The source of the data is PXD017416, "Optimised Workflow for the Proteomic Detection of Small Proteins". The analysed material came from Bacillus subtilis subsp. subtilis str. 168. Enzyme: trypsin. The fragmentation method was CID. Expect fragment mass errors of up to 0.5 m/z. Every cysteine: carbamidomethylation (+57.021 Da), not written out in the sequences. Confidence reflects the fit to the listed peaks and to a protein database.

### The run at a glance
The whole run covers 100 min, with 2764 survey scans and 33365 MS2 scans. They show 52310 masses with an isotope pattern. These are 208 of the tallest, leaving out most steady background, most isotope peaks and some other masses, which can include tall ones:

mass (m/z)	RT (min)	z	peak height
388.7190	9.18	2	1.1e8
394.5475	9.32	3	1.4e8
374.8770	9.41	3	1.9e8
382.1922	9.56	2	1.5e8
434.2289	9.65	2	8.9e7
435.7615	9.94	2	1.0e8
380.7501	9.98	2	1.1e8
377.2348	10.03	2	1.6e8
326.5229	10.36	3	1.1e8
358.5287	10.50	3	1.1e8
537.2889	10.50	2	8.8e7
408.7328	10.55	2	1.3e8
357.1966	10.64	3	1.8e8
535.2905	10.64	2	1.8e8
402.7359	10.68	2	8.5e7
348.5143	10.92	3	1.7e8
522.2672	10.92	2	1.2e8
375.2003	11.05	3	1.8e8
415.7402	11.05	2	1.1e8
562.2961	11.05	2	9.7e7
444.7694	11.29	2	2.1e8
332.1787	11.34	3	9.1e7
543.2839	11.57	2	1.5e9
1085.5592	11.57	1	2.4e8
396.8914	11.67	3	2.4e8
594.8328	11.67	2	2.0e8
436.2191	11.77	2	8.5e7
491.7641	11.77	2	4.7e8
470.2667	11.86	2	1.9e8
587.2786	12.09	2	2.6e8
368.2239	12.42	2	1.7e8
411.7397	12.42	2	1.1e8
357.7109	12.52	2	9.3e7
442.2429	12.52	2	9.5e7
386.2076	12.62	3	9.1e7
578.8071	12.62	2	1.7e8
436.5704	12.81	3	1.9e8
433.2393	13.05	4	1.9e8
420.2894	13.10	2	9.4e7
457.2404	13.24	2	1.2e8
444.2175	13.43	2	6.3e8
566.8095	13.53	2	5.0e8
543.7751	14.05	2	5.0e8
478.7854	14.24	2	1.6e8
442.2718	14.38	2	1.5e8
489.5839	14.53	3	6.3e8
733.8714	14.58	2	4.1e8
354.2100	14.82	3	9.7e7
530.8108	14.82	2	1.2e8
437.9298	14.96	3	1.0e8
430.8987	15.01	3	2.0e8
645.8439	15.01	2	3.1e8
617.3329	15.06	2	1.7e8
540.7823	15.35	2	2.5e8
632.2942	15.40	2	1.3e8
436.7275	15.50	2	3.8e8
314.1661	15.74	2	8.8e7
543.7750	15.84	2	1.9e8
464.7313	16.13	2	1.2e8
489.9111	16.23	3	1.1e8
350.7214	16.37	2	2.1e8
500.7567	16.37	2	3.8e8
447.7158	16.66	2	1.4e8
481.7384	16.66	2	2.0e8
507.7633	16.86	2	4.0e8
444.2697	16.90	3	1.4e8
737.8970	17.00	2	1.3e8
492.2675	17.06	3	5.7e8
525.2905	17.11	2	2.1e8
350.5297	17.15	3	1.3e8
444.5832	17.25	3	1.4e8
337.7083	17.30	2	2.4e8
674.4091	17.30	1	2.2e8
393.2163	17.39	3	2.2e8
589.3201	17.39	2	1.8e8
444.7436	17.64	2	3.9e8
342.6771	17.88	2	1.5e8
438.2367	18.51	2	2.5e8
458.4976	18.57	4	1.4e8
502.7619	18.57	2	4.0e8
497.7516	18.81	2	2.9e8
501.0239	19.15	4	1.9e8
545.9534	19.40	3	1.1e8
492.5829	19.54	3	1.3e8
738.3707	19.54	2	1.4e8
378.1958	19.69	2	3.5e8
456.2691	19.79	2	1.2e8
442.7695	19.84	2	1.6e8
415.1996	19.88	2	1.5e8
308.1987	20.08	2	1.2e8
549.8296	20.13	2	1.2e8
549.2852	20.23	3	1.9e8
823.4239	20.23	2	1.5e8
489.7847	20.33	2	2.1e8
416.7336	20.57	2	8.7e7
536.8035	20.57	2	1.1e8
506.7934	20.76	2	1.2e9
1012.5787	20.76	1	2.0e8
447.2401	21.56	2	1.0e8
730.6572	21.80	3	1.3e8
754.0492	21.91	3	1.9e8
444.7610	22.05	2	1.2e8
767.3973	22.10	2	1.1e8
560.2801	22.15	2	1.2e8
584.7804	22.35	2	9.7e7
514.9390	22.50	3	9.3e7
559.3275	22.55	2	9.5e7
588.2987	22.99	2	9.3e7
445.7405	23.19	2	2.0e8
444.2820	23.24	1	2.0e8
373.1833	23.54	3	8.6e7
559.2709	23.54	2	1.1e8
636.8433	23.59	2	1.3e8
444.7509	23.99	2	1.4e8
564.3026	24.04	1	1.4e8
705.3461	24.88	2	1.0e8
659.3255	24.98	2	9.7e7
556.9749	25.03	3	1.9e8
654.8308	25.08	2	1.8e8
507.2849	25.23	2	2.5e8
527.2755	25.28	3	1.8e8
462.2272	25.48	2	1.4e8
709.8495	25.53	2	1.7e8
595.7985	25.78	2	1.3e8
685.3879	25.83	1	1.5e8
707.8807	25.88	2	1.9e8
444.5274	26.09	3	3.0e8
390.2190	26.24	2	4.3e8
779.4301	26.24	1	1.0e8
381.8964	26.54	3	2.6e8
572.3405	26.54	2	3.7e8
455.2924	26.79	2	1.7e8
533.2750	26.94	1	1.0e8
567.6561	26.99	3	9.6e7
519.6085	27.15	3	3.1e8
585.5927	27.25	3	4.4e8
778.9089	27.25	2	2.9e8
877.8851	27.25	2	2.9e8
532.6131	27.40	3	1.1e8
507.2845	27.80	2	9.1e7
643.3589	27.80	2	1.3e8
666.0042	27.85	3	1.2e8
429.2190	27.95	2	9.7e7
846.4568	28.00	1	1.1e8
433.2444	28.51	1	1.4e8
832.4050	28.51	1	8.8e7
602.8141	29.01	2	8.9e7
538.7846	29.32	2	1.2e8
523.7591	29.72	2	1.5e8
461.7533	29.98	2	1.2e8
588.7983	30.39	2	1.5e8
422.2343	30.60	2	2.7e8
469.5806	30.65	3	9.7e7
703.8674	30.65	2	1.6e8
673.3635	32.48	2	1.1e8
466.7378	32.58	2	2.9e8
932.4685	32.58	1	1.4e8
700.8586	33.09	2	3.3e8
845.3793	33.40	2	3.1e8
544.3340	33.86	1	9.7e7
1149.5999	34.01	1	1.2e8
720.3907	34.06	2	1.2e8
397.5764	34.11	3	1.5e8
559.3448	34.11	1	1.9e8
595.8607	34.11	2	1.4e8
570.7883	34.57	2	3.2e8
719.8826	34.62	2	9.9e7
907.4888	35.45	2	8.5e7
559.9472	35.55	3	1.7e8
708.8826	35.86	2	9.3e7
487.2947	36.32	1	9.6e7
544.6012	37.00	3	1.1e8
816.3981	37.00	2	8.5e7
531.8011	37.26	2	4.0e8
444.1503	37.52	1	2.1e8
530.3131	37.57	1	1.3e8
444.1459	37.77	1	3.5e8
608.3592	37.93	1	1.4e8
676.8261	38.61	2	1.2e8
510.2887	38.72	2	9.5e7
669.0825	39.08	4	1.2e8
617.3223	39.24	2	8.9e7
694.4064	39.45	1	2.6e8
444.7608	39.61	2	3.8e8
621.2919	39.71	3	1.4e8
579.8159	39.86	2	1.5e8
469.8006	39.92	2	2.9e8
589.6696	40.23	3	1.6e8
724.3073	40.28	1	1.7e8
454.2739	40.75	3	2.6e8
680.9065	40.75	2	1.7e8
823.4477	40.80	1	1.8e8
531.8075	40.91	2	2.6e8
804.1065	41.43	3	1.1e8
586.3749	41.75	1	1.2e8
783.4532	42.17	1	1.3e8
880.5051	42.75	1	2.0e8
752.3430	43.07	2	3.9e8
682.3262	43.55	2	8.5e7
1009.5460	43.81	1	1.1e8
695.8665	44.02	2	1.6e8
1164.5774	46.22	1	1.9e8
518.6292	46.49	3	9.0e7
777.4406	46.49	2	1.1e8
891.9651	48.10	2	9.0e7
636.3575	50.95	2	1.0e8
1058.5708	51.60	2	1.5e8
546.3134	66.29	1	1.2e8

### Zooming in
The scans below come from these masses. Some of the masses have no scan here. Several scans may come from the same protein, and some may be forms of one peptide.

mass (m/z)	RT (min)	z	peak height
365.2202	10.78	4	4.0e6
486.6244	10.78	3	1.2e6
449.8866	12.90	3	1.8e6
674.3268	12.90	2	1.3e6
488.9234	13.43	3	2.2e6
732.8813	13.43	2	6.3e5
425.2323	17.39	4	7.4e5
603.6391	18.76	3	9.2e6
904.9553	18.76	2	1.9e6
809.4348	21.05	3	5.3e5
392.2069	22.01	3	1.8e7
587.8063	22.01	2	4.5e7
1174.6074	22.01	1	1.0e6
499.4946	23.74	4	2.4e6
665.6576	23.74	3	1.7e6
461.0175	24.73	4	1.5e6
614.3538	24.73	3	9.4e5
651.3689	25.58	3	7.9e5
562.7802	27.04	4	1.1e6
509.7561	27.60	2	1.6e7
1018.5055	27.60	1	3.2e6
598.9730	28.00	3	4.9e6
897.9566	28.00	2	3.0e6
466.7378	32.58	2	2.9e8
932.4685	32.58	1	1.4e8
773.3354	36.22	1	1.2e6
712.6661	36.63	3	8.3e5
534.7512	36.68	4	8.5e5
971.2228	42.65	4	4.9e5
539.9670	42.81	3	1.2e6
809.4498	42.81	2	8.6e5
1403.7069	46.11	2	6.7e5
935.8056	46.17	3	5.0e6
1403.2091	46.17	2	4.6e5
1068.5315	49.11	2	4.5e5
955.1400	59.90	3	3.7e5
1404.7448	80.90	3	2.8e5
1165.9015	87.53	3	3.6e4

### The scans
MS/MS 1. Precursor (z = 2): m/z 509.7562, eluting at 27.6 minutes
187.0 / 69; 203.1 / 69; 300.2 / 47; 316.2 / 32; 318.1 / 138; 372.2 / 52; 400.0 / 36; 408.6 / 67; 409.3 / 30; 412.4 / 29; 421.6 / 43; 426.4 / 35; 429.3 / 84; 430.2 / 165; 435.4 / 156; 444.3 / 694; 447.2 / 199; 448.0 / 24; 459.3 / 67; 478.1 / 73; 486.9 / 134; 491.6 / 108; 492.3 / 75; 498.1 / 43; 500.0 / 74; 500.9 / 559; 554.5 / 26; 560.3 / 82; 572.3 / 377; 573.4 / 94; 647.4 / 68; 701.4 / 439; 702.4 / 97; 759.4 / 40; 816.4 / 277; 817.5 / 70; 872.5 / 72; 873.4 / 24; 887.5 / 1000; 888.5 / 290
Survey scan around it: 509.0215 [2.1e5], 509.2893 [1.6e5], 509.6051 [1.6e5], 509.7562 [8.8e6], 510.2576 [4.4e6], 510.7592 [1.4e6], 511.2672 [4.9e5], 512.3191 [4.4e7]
Explained peaks: 203.1 y2 +AL | 318.1 y3 +D | 447.2 y4 +E | 560.3 y5 +L | 647.4 y6 +S | 372.2 b3 +KNE | 459.3 b4 +S | 572.3 b5 +L | 701.4 b6 +E | 816.4 b7 +D | 887.5 b8 +A | 444.3 b8++ | 300.2 y3-H2O | 429.3 y4-H2O | 872.5 y8-H2O | 435.4 b8-H2O++ | 500.9 p-H2O++ | 448.0 y4 isotope | 573.4 b5 isotope | 702.4 b6 isotope | 817.5 b7 isotope | 888.5 b8 isotope
Candidate peptides:
* KNESLEDAL (99%)
Source protein: Small ribosomal subunit protein bS21 (rpsU, P21478)

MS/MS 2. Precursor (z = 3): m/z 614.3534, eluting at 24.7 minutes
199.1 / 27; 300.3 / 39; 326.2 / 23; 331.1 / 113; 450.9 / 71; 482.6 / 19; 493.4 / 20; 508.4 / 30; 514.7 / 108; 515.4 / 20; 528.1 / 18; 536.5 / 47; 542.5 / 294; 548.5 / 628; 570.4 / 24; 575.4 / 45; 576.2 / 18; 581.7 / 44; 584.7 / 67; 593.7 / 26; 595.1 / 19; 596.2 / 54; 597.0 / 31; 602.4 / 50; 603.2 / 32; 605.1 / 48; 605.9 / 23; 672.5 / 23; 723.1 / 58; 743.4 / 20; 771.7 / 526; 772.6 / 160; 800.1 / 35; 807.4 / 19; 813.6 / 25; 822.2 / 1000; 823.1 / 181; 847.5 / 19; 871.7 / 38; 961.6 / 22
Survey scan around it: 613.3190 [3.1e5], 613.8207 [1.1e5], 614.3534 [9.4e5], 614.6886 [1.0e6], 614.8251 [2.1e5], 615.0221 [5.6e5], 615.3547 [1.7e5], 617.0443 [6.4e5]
Explained peaks: 450.9 y7++ | 508.4 y8++ +D | 672.5 y11++ +NLT | 723.1 y12++ +T | 771.7 y13++ +P | 514.7 y13+++ | 822.2 y14++ +T | 548.5 y14+++ | 871.7 y15++ +V | 199.1 b2 +VV | 300.3 b3 +T | 542.5 y14-H2O+++
Candidate peptides:
* VVTPTNLTDKQKDIIR (99%)
Source protein: Chaperone protein DnaJ (dnaJ, P17631)

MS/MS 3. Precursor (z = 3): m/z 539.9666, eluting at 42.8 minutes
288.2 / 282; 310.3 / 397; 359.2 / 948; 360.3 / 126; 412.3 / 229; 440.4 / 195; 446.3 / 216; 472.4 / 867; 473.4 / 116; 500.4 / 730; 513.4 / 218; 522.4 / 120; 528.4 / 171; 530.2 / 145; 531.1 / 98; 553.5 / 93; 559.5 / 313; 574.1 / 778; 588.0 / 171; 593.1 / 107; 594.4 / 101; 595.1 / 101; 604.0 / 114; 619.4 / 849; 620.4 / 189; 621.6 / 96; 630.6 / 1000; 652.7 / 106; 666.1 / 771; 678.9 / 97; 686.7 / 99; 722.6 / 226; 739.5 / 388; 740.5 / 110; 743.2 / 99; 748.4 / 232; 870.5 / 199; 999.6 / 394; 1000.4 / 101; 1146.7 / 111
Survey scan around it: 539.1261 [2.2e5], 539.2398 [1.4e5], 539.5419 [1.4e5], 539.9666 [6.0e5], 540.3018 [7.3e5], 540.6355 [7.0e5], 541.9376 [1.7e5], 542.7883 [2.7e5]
Explained peaks: 288.2 y2 +IR | 359.2 y3 +A | 472.4 y4 +I | 619.4 y5 +F | 310.3 y5++ | 748.4 y6 +E | 440.4 y7++ +M | 553.5 y9++ +PE | 604.0 y10++ +T | 412.3 b4 | 513.4 b5 +T | 739.5 b7 +PE | 870.5 b8 +M | 999.6 b9 +E | 500.4 b9++ | 1146.7 b10 +F | 574.1 b10++ | 630.6 b11++ +I | 666.1 b12++ +A | 722.6 b13++ +I | 360.3 y3 isotope | 473.4 y4 isotope | 620.4 y5 isotope | 740.5 b7 isotope | 1000.4 b9 isotope
Candidate peptides:
* KGIITPEMEFIAIR (99%)
Source protein: Phosphomethylpyrimidine synthase (thiC, P45740)

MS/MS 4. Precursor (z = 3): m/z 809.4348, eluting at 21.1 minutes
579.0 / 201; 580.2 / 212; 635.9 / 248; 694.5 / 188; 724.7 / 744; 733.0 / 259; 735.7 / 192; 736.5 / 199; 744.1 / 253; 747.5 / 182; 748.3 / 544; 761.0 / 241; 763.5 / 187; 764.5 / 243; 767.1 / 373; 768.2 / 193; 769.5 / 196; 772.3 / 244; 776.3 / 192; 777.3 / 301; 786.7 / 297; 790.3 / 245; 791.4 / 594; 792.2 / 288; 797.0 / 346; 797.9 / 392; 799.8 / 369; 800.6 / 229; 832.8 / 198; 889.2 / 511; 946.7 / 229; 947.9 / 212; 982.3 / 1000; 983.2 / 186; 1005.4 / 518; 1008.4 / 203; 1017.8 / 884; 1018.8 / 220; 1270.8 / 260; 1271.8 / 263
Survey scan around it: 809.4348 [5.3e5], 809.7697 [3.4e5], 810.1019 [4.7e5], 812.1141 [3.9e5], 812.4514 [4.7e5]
Explained peaks: 1270.8 y12 | 635.9 y12++ | 733.0 y14++ +GH | 797.0 y15++ +K | 832.8 y16++ +A | 889.2 y17++ +L | 946.7 y18++ +D | 982.3 y19++ +A | 1017.8 y20++ +A | 724.7 y21+++ +H | 748.3 y22+++ +A | 763.5 b8 | 579.0 b12++ | 1005.4 b20++ | 761.0 b23+++ +ALS
Candidate peptides:
* IAAHAADLAKGHPGAQIRDDALSK (90%)
Source protein: Phosphomethylpyrimidine synthase (thiC, P45740)

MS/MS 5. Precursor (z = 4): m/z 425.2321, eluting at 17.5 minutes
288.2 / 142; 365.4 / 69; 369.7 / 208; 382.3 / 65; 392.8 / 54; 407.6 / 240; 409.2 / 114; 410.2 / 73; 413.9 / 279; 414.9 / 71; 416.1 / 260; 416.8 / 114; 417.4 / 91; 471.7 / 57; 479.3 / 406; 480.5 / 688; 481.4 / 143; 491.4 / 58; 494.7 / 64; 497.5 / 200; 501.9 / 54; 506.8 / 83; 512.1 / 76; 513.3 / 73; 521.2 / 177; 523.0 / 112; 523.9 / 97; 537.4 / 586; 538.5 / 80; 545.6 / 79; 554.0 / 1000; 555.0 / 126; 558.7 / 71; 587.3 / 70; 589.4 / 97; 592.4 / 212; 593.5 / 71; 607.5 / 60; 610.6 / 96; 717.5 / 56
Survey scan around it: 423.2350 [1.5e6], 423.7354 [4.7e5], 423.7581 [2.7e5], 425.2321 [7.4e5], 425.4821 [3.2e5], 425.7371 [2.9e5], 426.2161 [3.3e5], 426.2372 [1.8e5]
Explained peaks: 288.2 y2 +LR | 417.4 y3 +E | 589.4 y5 +GD | 717.5 y6 +K | 480.5 y8++ +NK | 554.0 y9++ +F | 610.6 y10++ +I | 407.6 y10+++ | 497.5 y13+++ +VGN | 521.2 y14+++ +A | 365.4 b4 | 479.3 b5 +N | 592.4 b6 +I | 593.5 b6 isotope
Candidate peptides:
* HAVGNIFNKKGDELR (99%)
Source protein: General stress protein 17M (yflT, P80241)

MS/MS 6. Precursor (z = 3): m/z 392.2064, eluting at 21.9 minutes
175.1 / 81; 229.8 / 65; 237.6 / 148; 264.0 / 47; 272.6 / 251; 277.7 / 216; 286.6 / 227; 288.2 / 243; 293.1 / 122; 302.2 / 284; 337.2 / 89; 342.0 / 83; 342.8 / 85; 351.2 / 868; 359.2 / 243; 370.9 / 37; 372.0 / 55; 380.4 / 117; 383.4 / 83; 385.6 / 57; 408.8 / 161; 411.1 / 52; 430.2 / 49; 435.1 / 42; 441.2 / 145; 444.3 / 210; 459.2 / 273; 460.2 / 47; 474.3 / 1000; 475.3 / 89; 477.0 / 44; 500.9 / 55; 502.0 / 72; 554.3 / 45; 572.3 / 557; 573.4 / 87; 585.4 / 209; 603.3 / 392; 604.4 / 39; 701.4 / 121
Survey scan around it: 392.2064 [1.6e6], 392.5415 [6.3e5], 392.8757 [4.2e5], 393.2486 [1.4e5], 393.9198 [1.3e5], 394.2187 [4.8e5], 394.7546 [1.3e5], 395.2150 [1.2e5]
Relative to scan 1, the neutral mass is about 156.10 Da heavier. The peaks in common include scan 1's b4, b5, b6 and b8++. Shifted by that mass: that scan's y3 to 474.3 (y4 here), y4 to 603.3 (y5 here).
Explained peaks: 175.1 y1 +R | 288.2 y2 +L | 474.3 y4 +DA | 237.6 y4++ | 603.3 y5 +E | 302.2 y5++ | 459.2 b4 | 572.3 b5 +L | 286.6 b5++ | 701.4 b6 +E | 351.2 b6++ | 408.8 b7++ +D | 444.3 b8++ +A | 500.9 b9++ +L | 441.2 b4-H2O | 554.3 b5-H2O | 277.7 b5-H2O++ | 359.2 y3 or y6++ | 460.2 b4 isotope | 475.3 y4 isotope | 573.4 b5 isotope | 604.4 y5 isotope
Candidate peptides:
* KNESLEDALR (99%)
Source protein: Small ribosomal subunit protein bS21 (rpsU, P21478)

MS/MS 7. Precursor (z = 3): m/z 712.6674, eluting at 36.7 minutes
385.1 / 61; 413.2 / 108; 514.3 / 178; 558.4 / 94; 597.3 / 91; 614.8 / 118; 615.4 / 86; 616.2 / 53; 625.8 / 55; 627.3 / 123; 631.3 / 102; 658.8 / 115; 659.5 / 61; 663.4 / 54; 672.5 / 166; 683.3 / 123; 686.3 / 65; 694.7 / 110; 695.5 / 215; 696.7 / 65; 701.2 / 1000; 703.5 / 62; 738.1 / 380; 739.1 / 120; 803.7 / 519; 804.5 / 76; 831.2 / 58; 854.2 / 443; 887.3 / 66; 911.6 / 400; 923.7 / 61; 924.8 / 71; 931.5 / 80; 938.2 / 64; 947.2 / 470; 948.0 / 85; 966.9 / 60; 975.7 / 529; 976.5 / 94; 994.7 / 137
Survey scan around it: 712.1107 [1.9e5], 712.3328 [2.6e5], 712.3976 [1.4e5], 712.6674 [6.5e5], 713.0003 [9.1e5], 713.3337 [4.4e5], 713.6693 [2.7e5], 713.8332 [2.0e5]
Explained peaks: 514.3 y4 | 627.3 y5 +I | 558.4 y10++ | 614.8 y11++ +L | 672.5 y12++ +D | 738.1 y13++ +M | 803.7 y14++ +M | 854.2 y15++ +T | 911.6 y16++ +D | 947.2 y17++ +A | 975.7 y18++ +G | 663.4 y12-H2O++
Candidate peptides:
* WGADTMMDLSTGKDIHTTR (99%)
Source protein: Phosphomethylpyrimidine synthase (thiC, P45740)

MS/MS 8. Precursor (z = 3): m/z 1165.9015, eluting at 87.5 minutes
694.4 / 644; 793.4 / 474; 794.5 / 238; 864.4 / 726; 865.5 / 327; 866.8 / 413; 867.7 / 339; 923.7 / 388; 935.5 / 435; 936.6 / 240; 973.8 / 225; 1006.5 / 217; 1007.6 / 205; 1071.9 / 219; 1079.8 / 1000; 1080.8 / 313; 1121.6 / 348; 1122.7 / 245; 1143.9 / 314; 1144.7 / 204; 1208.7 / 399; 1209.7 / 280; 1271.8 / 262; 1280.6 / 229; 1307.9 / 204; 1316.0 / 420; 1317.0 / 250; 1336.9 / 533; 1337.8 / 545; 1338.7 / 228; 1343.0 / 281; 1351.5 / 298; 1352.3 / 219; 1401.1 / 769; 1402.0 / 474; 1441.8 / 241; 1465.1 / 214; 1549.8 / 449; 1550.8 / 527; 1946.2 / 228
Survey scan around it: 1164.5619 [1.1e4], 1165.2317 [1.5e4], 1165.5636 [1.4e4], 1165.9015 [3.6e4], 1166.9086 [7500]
Explained peaks: 1079.8 y19++ | 1208.7 y21++ +EE | 793.4 b6 | 866.8 b15++ | 923.7 b16++ +I | 1465.1 y12 or y26-H2O++ | 794.5 b6 isotope
Candidate peptides:
* YRDDWGSTVEEPLIAIEGIQIN(+0.98)N(+0.98)TDVRVYK (25%)
* YRDDWGSTVEEPLIAIEGIQ(+0.98)IN(+0.98)NTDVRVYK (20%)
* YRDDWGSTVEEPLIAIEGIQ(+0.98)INN(+0.98)TDVRVYK (20%)
* YRDDWGSTVEEPLIAIEGIQ(+0.98)INNTDVR(+0.98)VYK (5%)
* other (30%)
Positional isomers that this scan does not fully resolve.
Source protein: DHH family phosphoesterase (QL281_22290, A0AAQ3EVR1), if the peptide is right

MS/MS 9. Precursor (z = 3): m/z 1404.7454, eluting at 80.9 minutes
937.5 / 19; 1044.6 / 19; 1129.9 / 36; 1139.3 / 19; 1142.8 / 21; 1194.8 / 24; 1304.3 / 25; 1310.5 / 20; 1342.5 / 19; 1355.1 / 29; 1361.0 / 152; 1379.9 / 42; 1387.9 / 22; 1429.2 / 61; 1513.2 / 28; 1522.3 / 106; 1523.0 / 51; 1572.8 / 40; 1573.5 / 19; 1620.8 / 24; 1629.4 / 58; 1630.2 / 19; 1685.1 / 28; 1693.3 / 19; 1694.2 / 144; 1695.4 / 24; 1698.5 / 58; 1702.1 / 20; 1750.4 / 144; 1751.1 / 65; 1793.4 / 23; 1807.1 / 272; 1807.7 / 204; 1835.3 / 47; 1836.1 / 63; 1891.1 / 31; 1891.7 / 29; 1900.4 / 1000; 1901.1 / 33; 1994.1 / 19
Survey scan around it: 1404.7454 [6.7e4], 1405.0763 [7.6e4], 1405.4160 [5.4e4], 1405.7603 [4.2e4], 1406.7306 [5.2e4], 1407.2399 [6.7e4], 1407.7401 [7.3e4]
Explained peaks: 1698.5 y31++ | 1702.1 b16 | 1379.9 b25++ | 1429.2 b26++ +V | 1522.3 b28++ +SV | 1572.8 b29++ +T | 1629.4 b30++ +L | 1694.2 b31++ +E | 1750.4 b32++ +L | 1807.1 b33++ +L | 1835.3 b34++ +G | 1900.4 b35++ +E | 1361.0 b38+++ +PAL
Candidate peptides:
* ITAPHTPVPFSPVLEDQ(+0.98)YLPTPDKIVSVTLELLGEPALN (70%)
* other (30%)
Source protein: Acetoin:2,6-dichlorophenolindophenol oxidoreductase subunit beta (acoB, O34591), if the peptide is right

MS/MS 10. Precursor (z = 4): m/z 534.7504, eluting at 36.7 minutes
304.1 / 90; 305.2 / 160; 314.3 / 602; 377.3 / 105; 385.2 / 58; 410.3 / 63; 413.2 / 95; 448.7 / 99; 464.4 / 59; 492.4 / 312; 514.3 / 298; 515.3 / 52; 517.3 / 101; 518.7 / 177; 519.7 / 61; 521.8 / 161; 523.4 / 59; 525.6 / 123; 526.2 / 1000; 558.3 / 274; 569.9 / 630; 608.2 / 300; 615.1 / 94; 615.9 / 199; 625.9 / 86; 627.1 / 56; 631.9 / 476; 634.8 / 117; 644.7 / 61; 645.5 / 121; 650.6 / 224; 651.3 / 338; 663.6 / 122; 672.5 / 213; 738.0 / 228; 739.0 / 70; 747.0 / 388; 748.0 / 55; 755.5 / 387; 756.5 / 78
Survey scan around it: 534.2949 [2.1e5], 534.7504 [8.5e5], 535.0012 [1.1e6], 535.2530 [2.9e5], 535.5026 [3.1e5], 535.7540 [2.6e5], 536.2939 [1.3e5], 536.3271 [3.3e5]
Same neutral mass as scan 7, at another charge and at about the same time. The peaks in common include that scan's y4, y10++, y11++, y12++ and y13++.
Explained peaks: 377.3 y3 +TTR | 514.3 y4 +H | 314.3 y5++ +I | 464.4 y8++ +GKD | 558.3 y10++ +ST | 615.1 y11++ +L | 410.3 y11+++ | 672.5 y12++ +D | 448.7 y12+++ | 738.0 y13++ +M | 492.4 y13+++ | 569.9 y15+++ +TM | 608.2 y16+++ +D | 631.9 y17+++ +A | 755.5 b14++ | 515.3 y4 isotope
Candidate peptides:
* WGADTMMDLSTGKDIHTTR (99%)
Source protein: Phosphomethylpyrimidine synthase (thiC, P45740)

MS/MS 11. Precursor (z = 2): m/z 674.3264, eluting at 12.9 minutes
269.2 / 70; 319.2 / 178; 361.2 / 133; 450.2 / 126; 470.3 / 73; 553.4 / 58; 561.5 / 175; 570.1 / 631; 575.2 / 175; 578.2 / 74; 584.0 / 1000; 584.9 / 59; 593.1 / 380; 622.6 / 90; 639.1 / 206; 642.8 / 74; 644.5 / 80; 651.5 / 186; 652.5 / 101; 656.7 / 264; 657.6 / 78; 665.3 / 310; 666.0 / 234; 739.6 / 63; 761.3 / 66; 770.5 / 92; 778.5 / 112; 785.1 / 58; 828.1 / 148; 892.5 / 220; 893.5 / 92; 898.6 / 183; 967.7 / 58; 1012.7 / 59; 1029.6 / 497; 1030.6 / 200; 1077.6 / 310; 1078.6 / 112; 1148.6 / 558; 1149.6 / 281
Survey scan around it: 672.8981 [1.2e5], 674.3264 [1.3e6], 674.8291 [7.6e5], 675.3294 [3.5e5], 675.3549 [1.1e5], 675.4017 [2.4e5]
Explained peaks: 319.2 y2 +HY | 450.2 y3 +M | 578.2 y4 +Q | 778.5 y6 +VT | 892.5 y7 +N | 1077.6 y9 +GQ | 1148.6 y10 +A | 639.1 y11++ +K | 770.5 b8 | 898.6 b9 +Q | 1029.6 b10 +M | 584.0 b11++ +H | 761.3 y6-NH3 | 553.4 b6-NH3 | 651.5 b7-H2O | 1012.7 b10-NH3 | 665.3 p-H2O++ | 652.5 b7-H2O isotope | 893.5 y7 isotope | 1030.6 b10 isotope | 1078.6 y9 isotope
Candidate peptides:
* AKAGQNVTQMHY (99%)
Source protein: Phosphomethylpyrimidine synthase (thiC, P45740)

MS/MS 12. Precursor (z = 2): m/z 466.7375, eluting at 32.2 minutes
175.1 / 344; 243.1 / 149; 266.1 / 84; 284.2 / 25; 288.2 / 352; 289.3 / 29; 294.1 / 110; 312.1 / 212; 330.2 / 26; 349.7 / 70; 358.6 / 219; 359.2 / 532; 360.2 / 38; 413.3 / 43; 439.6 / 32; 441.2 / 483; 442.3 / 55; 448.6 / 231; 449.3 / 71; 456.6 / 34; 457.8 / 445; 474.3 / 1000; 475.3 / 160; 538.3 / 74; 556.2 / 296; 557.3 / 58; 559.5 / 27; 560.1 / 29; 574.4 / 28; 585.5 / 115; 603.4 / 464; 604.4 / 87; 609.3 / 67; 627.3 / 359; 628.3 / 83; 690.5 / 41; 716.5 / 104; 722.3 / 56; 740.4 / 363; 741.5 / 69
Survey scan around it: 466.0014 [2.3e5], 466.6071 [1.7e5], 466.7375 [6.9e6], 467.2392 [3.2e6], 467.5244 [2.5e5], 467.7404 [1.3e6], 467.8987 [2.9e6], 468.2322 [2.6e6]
Compared with scan 6, this peptide measures about 242.14 Da lighter. Recurring here: scan 6's y1, y2, y4 and y5. Shifted by that mass: that scan's b5 to 330.2 (b3 here).
Explained peaks: 175.1 y1 +R | 288.2 y2 +L | 359.2 y3 +A | 474.3 y4 +D | 603.4 y5 +E | 716.5 y6 +L | 358.6 y6++ | 330.2 b3 +ESL | 574.4 b5 +ED | 312.1 b3-H2O | 441.2 b4-H2O | 556.2 b5-H2O | 627.3 b6-H2O | 740.4 b7-H2O | 457.8 p-H2O++ | 360.2 y3 isotope | 442.3 b4-H2O isotope | 475.3 y4 isotope | 557.3 b5-H2O isotope | 604.4 y5 isotope | 628.3 b6-H2O isotope | 741.5 b7-H2O isotope
Candidate peptides:
* ESLEDALR (99%)
Source protein: Small ribosomal subunit protein bS21 (rpsU, P21478)

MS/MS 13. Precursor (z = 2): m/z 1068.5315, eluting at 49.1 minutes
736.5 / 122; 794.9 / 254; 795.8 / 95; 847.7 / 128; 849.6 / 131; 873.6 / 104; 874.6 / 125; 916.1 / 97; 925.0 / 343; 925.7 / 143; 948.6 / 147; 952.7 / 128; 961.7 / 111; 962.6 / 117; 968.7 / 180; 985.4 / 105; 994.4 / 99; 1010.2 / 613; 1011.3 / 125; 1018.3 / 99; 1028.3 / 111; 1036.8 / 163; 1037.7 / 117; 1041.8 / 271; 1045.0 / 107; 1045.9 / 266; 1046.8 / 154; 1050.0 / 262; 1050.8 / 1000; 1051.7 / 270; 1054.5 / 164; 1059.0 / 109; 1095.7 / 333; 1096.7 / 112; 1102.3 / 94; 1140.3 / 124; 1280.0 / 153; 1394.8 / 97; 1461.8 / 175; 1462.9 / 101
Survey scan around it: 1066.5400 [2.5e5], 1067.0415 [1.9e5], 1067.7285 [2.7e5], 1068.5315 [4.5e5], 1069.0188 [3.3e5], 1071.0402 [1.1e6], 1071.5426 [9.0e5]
Explained peaks: 847.7 y7 | 948.6 y8 +T | 1095.7 y9 +F | 1280.0 y11 +AI | 1394.8 y12 +D | 968.7 y17++ | 1041.8 b10 | 1096.7 y9 isotope
Candidate peptides:
* SLSPLDEDAIFTSLEKTNR (90%)
Source protein: Acetoin:2,6-dichlorophenolindophenol oxidoreductase subunit beta (acoB, O34591)

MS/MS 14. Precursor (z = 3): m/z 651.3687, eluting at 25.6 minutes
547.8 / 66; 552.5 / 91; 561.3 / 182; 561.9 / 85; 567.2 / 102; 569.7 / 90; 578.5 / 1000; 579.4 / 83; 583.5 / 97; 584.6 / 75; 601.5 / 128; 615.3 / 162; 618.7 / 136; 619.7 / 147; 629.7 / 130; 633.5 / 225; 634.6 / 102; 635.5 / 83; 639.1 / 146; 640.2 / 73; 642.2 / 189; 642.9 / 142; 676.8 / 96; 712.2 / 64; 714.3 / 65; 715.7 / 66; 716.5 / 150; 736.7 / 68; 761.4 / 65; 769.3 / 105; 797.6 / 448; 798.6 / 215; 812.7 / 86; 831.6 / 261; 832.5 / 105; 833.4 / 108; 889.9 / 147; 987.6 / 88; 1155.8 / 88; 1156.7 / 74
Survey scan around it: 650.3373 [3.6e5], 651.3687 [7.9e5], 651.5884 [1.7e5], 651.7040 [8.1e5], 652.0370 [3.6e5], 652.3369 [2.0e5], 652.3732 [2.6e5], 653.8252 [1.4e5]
Explained peaks: 601.5 y5 | 716.5 y6 +D | 831.6 y7 +D | 987.6 y9 +GV | 1155.8 y11 +PA | 578.5 y11++ | 583.5 b5 | 797.6 b7 +TI | 769.3 b15++ | 833.4 b16++ +Q | 889.9 b17++ +L | 552.5 b11-H2O++ | 676.8 b13++ or y13-H2O++ | 798.6 b7 isotope | 832.5 y7 isotope | 1156.7 y11 isotope
Candidate peptides:
* KKINVTIPAGVDDGQQLR (99%)
Source protein: Chaperone protein DnaJ (dnaJ, P17631)

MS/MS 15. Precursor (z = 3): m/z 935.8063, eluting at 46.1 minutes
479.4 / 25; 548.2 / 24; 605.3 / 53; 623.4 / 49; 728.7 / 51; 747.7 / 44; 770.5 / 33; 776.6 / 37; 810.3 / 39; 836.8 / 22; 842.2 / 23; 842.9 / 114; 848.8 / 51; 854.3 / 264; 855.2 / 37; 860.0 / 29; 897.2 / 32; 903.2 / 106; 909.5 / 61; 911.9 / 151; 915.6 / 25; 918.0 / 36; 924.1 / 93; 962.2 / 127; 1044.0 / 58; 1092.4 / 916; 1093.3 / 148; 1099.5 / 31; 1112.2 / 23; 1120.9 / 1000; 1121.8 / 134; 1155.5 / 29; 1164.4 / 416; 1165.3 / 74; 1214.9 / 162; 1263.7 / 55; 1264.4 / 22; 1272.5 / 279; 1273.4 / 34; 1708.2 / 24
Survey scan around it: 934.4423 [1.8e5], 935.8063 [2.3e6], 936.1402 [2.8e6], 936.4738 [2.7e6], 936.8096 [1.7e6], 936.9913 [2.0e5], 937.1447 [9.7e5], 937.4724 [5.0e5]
Explained peaks: 854.3 y15++ | 911.9 y16++ +D | 962.2 y17++ +T | 1092.4 y19++ +PY | 728.7 y19+++ | 1120.9 y20++ +G | 747.7 y20+++ | 1164.4 y21++ +S | 776.6 y21+++ | 1214.9 y22++ +T | 810.3 y22+++ | 1272.5 y23++ +D | 848.8 y23+++ | 479.4 b4 | 623.4 b6 +SG | 1099.5 b10 | 548.2 b5-H2O | 605.3 b6-H2O | 842.9 y23-NH3+++ or y23-H2O+++ | 903.2 y24+++ or y16-NH3++
Candidate peptides:
* VYDTSGPYTDPEVTINIQEGLKPLR (90%)
Source protein: Phosphomethylpyrimidine synthase (thiC, P45740)

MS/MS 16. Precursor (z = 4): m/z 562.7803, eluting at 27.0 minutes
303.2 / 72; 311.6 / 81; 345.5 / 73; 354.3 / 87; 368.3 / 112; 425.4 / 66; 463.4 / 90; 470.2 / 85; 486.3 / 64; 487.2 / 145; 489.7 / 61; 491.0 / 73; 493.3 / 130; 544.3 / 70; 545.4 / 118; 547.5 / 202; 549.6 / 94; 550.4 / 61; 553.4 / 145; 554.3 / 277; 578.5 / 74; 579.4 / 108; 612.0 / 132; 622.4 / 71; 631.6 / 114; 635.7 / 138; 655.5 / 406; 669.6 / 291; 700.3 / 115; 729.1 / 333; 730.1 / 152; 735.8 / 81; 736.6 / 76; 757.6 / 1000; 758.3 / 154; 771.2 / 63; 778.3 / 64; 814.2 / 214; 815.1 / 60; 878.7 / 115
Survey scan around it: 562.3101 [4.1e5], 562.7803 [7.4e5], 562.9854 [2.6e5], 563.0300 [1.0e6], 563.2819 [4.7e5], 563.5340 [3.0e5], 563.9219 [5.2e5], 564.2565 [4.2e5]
Explained peaks: 303.2 y2 +KR | 579.4 y4 +FE | 354.3 y5++ +Q | 778.3 y6 +A | 425.4 y7++ +A | 489.7 y8++ +E | 547.5 y9++ +D | 612.0 y10++ +E | 655.5 y11++ +S | 729.1 y12++ +F | 486.3 y12+++ | 757.6 y13++ +G | 814.2 y14++ +I | 878.7 y15++ +E | 669.6 y17+++ +IH | 493.3 b4 | 622.4 b5 +E | 311.6 b5++ | 368.3 b6++ +I | 470.2 b8++ +GF | 578.5 b10++ +SE | 635.7 b11++ +D | 700.3 b12++ +E | 735.8 b13++ +A
Candidate peptides:
* NKIHEIGFSEDEAAQFEKR (99%)
Source protein: General stress protein 17M (yflT, P80241)

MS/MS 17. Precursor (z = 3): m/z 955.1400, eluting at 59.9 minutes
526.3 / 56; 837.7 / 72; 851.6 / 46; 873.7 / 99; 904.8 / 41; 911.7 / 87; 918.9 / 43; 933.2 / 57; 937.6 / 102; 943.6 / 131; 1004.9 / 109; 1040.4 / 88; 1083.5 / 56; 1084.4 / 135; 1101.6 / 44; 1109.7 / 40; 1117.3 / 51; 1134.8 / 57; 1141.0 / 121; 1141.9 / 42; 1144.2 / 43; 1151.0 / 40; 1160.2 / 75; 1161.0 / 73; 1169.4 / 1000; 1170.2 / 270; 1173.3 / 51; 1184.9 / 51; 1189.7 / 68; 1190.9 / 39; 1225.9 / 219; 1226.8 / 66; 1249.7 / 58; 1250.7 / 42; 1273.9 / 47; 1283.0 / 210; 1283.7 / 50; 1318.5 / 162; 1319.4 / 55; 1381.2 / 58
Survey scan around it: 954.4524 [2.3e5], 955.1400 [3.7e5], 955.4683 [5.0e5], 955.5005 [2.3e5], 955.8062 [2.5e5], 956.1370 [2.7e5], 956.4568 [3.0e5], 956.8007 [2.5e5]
Explained peaks: no ion series assigned
Candidate peptides: no peptide assigned

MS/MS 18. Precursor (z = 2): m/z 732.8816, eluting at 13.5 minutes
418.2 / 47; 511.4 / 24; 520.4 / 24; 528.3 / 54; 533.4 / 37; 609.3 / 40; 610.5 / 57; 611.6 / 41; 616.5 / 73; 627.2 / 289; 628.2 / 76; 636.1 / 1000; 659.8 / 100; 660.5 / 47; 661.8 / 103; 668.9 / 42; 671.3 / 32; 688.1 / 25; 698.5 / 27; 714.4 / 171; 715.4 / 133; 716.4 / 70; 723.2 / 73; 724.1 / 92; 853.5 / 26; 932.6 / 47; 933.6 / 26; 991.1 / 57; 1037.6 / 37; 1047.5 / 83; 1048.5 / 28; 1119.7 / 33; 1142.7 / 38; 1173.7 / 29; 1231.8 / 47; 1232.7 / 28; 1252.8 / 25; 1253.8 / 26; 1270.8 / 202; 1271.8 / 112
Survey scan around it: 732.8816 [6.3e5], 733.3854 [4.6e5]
Explained peaks: 418.2 y4 | 533.4 y5 +D | 1173.7 y11 | 1270.8 y12 +P | 636.1 y12++ | 932.6 b9 | 1047.5 b10 +D | 1231.8 b12 +AL | 1252.8 y12-H2O | 1253.8 y12-NH3 | 627.2 y12-H2O++ | 520.4 a6 | 724.1 p-H2O++ | 933.6 b9 isotope | 1048.5 b10 isotope | 1232.7 b12 isotope | 1271.8 y12 isotope
Candidate peptides:
* GHPGAQIRDDALSK (99%)
Source protein: Phosphomethylpyrimidine synthase (thiC, P45740)

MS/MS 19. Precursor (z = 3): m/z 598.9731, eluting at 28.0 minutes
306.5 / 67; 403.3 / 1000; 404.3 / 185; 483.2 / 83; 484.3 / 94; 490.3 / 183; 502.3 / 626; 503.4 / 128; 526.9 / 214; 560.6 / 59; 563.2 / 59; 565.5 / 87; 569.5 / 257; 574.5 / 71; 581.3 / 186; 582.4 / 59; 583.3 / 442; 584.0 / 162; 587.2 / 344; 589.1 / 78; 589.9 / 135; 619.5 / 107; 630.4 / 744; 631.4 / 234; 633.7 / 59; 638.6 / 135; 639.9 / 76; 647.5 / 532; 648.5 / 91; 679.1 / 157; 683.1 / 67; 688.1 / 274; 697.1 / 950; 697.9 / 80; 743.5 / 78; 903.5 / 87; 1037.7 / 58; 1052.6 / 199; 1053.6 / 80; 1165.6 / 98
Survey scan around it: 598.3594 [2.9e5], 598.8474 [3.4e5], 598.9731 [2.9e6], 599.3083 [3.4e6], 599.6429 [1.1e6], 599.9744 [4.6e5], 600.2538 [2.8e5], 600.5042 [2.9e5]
Explained peaks: 403.3 y3 +PMR | 502.3 y4 +V | 630.4 y5 +Q | 743.5 y6 +I | 560.6 y10++ | 589.1 y11++ +G | 490.3 b4 | 619.5 b5 +E | 1052.6 b10 | 526.9 b10++ | 1165.6 b11 +I | 583.3 b11++ | 647.5 b12++ +Q | 697.1 b13++ +V | 484.3 y4-H2O | 574.5 b11-H2O++ | 638.6 b12-H2O++ | 688.1 b13-H2O++ | 404.3 y3 isotope | 503.4 y4 isotope | 631.4 y5 isotope | 1053.6 b10 isotope
Candidate peptides:
* KVYVEGSSSDIQVPMR (99%)
Source protein: Phosphomethylpyrimidine synthase (thiC, P45740)

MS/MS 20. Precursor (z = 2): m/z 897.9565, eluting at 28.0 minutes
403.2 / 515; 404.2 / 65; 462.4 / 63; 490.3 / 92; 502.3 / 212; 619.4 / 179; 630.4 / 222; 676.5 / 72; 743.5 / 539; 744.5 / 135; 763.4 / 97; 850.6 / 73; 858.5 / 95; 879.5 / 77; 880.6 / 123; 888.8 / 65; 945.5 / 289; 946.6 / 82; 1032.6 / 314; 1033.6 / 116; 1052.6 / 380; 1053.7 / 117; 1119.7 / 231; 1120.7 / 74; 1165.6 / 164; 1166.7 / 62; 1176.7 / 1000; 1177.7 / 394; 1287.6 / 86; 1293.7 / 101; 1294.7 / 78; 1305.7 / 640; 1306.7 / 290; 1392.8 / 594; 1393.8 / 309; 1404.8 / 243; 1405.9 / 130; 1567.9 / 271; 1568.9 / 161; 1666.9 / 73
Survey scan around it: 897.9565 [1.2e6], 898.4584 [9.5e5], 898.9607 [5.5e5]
The same neutral mass as scan 19, in a different charge state and at about the same time. The peaks in common include that scan's b4, b5, b10, b11, y3, y4, y5 and y6.
Explained peaks: 403.2 y3 +PMR | 502.3 y4 +V | 630.4 y5 +Q | 743.5 y6 +I | 858.5 y7 +D | 945.5 y8 +S | 1032.6 y9 +S | 1119.7 y10 +S | 1176.7 y11 +G | 1305.7 y12 +E | 1404.8 y13 +V | 1567.9 y14 +Y | 1666.9 y15 +V | 490.3 b4 | 619.4 b5 +E | 676.5 b6 +G | 763.4 b7 +S | 850.6 b8 +S | 1052.6 b10 +SD | 1165.6 b11 +I | 1293.7 b12 +Q | 1392.8 b13 +V | 1287.6 y12-H2O | 462.4 a4 | 888.8 p-H2O++ | 404.2 y3 isotope | 744.5 y6 isotope | 946.6 y8 isotope | 1033.6 y9 isotope | 1053.7 b10 isotope | 1120.7 y10 isotope | 1166.7 b11 isotope | 1177.7 y11 isotope | 1294.7 b12 isotope | 1306.7 y12 isotope | 1393.8 b13 isotope | 1405.9 y13 isotope | 1568.9 y14 isotope
Candidate peptides:
* KVYVEGSSSDIQVPMR (99%)
Source protein: Phosphomethylpyrimidine synthase (thiC, P45740)

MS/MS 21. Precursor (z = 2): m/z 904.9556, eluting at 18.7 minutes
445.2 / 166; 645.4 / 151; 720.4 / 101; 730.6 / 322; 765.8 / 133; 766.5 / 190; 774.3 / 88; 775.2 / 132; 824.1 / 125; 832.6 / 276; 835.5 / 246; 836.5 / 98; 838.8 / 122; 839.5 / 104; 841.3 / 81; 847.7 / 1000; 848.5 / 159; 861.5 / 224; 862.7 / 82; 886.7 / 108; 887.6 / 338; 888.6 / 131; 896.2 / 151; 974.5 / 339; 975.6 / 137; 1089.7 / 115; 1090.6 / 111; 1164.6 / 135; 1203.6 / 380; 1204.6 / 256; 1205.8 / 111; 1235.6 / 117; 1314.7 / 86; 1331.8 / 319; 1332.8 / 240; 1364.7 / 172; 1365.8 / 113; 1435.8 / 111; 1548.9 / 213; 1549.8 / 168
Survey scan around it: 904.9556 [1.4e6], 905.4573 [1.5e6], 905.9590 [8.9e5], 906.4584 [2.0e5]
Explained peaks: 445.2 y4 | 645.4 y6 +AE | 774.3 y7 +E | 861.5 y8 +S | 974.5 y9 +L | 1089.7 y10 +D | 1203.6 y11 +N | 1331.8 y12 +K | 730.6 y13++ +K | 847.7 y15++ +YA | 720.4 b6 | 835.5 b7 +D | 1164.6 b10 +LSE | 1235.6 b11 +A | 1364.7 b12 +E | 1435.8 b13 +A | 1548.9 b14 +I | 775.2 b14++ | 1314.7 y12-NH3 | 896.2 p-H2O++ | 836.5 b7 isotope | 862.7 y8 isotope | 975.6 y9 isotope | 1204.6 y11 isotope | 1332.8 y12 isotope | 1365.8 b12 isotope | 1549.8 b14 isotope
Candidate peptides:
* DYAKKNDLSEAEAINK (99%)
Source protein: Phosphomethylpyrimidine synthase (thiC, P45740)

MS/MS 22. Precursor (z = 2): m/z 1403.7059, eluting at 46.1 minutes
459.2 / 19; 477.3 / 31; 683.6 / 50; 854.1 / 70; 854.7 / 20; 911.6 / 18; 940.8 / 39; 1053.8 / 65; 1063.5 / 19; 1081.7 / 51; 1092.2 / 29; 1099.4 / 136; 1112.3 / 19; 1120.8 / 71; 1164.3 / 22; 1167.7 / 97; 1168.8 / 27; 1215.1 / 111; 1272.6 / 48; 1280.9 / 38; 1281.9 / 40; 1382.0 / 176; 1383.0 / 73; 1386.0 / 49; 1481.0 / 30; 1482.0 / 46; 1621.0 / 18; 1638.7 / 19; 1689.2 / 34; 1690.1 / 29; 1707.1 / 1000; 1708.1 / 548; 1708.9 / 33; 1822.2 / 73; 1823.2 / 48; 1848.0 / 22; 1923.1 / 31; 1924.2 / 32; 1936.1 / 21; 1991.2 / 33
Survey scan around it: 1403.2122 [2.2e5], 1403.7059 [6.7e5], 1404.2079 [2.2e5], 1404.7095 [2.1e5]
Explained peaks: 683.6 y6 | 940.8 y8 +QE | 1053.8 y9 +I | 1167.7 y10 +N | 1280.9 y11 +I | 1382.0 y12 +T | 1481.0 y13 +V | 1707.1 y15 +PE | 854.1 y15++ | 1822.2 y16 +D | 1923.1 y17 +T | 1092.2 y19++ +PY | 1120.8 y20++ +G | 1164.3 y21++ +S | 1215.1 y22++ +T | 1272.6 y23++ +D | 1099.4 b10 | 1689.2 y15-H2O | 1081.7 b10-H2O | 1621.0 b15-H2O | 1848.0 b17-H2O | 1383.0 y12 isotope | 1708.1 y15 isotope | 1823.2 y16 isotope | 1924.2 y17 isotope
Candidate peptides:
* VYDTSGPYTDPEVTINIQEGLKPLR at M+1 (85%)
* other (15%)
Source protein: Phosphomethylpyrimidine synthase (thiC, P45740)

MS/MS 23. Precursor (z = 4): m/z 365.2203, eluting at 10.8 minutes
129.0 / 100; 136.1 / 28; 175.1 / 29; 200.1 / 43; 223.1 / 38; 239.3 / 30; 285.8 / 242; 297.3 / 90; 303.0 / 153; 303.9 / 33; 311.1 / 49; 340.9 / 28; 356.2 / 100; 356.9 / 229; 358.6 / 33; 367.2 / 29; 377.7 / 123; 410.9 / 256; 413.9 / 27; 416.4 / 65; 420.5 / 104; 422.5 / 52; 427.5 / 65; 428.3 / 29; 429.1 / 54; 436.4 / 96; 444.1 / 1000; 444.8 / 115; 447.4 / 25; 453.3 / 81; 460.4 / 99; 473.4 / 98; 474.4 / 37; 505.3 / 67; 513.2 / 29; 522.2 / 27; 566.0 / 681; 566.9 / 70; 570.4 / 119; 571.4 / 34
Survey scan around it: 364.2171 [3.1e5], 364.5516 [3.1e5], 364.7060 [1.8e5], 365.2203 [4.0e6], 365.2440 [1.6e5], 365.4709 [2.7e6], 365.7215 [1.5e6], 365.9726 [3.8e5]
Explained peaks: 175.1 y1 +R | 416.4 y3 +LK | 473.4 y4 +G | 570.4 y5 +P | 285.8 y5++ | 367.2 y6++ +Y | 410.9 y7++ +S | 460.4 y8++ +V | 566.0 y10++ +PN | 377.7 y10+++ | 420.5 y11+++ +K | 444.1 y12+++ +A | 200.1 b2 +KA | 444.8 b8++ | 136.1 imm. Y | 474.4 y4 isotope | 571.4 y5 isotope
Candidate peptides:
* KAKPNVSYPGLKR (99%)
Source protein: Phosphomethylpyrimidine synthase (thiC, P45740)

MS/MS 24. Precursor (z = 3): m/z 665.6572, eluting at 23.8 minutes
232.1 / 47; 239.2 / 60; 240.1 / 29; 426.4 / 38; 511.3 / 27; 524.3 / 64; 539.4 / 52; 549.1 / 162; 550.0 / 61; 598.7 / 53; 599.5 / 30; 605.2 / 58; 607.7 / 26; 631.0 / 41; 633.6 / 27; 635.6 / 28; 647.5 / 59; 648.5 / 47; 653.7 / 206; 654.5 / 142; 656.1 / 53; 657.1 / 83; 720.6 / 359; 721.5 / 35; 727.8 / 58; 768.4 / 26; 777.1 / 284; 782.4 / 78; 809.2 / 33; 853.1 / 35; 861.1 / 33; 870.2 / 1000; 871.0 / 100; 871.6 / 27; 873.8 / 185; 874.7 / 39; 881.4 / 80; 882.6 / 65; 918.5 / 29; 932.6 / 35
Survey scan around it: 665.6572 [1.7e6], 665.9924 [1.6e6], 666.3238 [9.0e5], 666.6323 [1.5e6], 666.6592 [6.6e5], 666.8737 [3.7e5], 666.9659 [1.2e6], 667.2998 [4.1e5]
Explained peaks: 232.1 y2 +GR | 524.3 y4 +YE | 782.4 y6 +EE | 881.4 y7 +V | 605.2 y10++ +RGD | 720.6 y12++ +TE | 777.1 y13++ +I | 870.2 y14++ +W | 657.1 b5 | 239.2 b2-H2O | 539.4 b4-NH3 | 549.1 b9-H2O++ | 873.8 b14-H2O++ or b14-NH3++
Candidate peptides:
* QKWITERGDVEEYEGR (99%)
Source protein: Phosphomethylpyrimidine synthase (thiC, P45740)

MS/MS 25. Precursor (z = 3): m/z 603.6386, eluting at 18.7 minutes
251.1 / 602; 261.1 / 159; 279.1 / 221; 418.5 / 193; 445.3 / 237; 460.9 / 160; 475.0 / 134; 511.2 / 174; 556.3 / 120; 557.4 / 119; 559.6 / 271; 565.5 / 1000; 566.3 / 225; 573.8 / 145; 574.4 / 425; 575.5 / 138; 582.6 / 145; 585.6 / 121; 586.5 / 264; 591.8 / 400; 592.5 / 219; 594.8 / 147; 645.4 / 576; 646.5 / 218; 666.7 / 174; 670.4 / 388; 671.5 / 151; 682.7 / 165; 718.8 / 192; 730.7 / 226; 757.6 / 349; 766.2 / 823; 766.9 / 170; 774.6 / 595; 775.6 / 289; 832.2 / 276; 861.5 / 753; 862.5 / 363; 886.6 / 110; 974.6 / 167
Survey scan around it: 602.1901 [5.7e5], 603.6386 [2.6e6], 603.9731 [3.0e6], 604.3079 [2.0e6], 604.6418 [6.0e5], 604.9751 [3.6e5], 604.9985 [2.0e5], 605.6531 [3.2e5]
The same neutral mass as scan 21, at another charge and at about the same time. Shared peaks include that scan's y4, y6, y7, y8, y9 and y13++.
Explained peaks: 445.3 y4 | 574.4 y5 +E | 645.4 y6 +A | 774.6 y7 +E | 861.5 y8 +S | 974.6 y9 +L | 666.7 y12++ +KND | 730.7 y13++ +K | 766.2 y14++ +A | 565.5 y15+++ +Y | 279.1 b2 +DY | 418.5 b7++ | 475.0 b8++ +L | 718.8 b13++ | 832.2 b15++ +IN | 556.3 y5-H2O | 573.8 b10-H2O++ | 251.1 a2 | 261.1 y2 or b2-H2O | 511.2 y14+++ or b14-H2O+++ | 575.5 y5 isotope | 646.5 y6 isotope | 775.6 y7 isotope | 862.5 y8 isotope
Candidate peptides:
* DYAKKNDLSEAEAINK (99%)
Source protein: Phosphomethylpyrimidine synthase (thiC, P45740)

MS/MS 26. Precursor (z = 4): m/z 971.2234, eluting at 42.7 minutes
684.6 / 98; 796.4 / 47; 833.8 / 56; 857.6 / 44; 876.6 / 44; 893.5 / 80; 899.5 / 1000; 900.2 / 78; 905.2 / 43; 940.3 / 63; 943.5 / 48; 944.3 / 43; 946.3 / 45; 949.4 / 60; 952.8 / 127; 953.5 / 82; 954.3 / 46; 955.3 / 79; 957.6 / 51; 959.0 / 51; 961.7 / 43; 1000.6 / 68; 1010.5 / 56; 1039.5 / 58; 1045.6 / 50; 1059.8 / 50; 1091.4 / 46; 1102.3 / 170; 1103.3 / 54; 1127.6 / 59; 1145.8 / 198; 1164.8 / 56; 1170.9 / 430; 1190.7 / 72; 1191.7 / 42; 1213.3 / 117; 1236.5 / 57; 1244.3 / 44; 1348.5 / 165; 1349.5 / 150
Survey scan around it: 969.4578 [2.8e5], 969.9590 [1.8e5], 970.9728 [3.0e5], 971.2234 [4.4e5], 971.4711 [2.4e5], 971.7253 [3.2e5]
Explained peaks: 943.5 y8 | 1000.6 y9 +G | 953.5 b17++ | 1045.6 b19++ +IA | 1102.3 b20++ +L | 1145.8 b21++ +S | 1170.9 b33+++
Candidate peptides:
* KVYVEGSSSDIQVPMREIALSPTTGSFGEEENAPVR at M+2 (75%)
* KVYVEGSSSDIQ(+0.98)VPMREIALSPTTGSFGEEENAPVR at M+1 (5%)
* KVYVEGSSSDIQVPMREIALSPTTGSFGEEEN(+0.98)APVR at M+1 (5%)
The 1 Da shift has two readings: isotope or deamidation.
Source protein: Phosphomethylpyrimidine synthase (thiC, P45740)

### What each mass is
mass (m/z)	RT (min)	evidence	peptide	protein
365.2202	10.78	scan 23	KAKPNVSYPGLKR	thiC
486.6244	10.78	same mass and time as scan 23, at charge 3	KAKPNVSYPGLKR	thiC
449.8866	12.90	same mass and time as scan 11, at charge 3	AKAGQNVTQMHY	thiC
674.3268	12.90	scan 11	AKAGQNVTQMHY	thiC
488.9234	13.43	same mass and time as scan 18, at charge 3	GHPGAQIRDDALSK	thiC
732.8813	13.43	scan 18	GHPGAQIRDDALSK	thiC
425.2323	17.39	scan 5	HAVGNIFNKKGDELR	yflT
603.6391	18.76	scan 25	DYAKKNDLSEAEAINK	thiC
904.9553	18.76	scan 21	DYAKKNDLSEAEAINK	thiC
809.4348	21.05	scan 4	IAAHAADLAKGHPGAQIRDDALSK	thiC
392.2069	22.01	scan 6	KNESLEDALR	rpsU
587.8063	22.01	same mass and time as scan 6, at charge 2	KNESLEDALR	rpsU
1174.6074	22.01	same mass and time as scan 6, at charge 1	KNESLEDALR	rpsU
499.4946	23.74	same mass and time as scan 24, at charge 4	QKWITERGDVEEYEGR	thiC
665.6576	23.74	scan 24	QKWITERGDVEEYEGR	thiC
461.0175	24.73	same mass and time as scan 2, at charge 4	VVTPTNLTDKQKDIIR	dnaJ
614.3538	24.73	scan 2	VVTPTNLTDKQKDIIR	dnaJ
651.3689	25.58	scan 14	KKINVTIPAGVDDGQQLR	dnaJ
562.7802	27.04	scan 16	NKIHEIGFSEDEAAQFEKR	yflT
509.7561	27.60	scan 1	KNESLEDAL	rpsU
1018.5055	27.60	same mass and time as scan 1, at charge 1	KNESLEDAL	rpsU
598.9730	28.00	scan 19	KVYVEGSSSDIQVPMR	thiC
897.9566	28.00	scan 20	KVYVEGSSSDIQVPMR	thiC
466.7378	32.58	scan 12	ESLEDALR	rpsU
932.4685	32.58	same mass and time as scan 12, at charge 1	ESLEDALR	rpsU
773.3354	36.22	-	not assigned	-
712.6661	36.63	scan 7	WGADTMMDLSTGKDIHTTR	thiC
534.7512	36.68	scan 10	WGADTMMDLSTGKDIHTTR	thiC
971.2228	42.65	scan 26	KVYVEGSSSDIQVPMREIALSPTTGSFGEEENAPVR at M+2 (uncertain)	thiC
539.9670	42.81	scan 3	KGIITPEMEFIAIR	thiC
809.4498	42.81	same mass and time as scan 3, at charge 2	KGIITPEMEFIAIR	thiC
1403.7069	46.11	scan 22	VYDTSGPYTDPEVTINIQEGLKPLR at M+1	thiC
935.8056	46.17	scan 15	VYDTSGPYTDPEVTINIQEGLKPLR	thiC
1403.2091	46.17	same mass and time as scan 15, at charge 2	VYDTSGPYTDPEVTINIQEGLKPLR	thiC
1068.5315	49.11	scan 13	SLSPLDEDAIFTSLEKTNR	acoB
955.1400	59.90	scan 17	not assigned	-
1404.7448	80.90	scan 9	ITAPHTPVPFSPVLEDQ(+0.98)YLPTPDKIVSVTLELLGEPALN (uncertain)	acoB, if the peptide is right
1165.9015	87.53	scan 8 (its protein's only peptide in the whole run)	YRDDWGSTVEEPLIAIEGIQIN(+0.98)N(+0.98)TDVRVYK (only a guess)	DHH family phosphoesterase (A0AAQ3EVR1), if the peptide is right (rests on one peptide)

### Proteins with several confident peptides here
- Scans 1, 6 and 12: 3 peptides of Small ribosomal subunit protein bS21 (rpsU, P21478). These scans cover residues 8-17 of its 57 residues.
- Scans 2 and 14: 2 peptides of Chaperone protein DnaJ (dnaJ, P17631). These scans cover residues 215-232 and 332-347 of its 375 residues.
- Scans 3, 4, 7, 10, 11, 15, 18, 19, 20, 21, 22, 23, 24, 25 and 26: 11 peptides of Phosphomethylpyrimidine synthase (thiC, P45740). These scans cover residues 22-98, 109-121, 126-137, 140-153, 220-238, 477-500 and 557-572 of its 590 residues.
- Scans 5 and 16: 2 peptides of General stress protein 17M (yflT, P80241). These scans cover residues 62-95 of its 115 residues.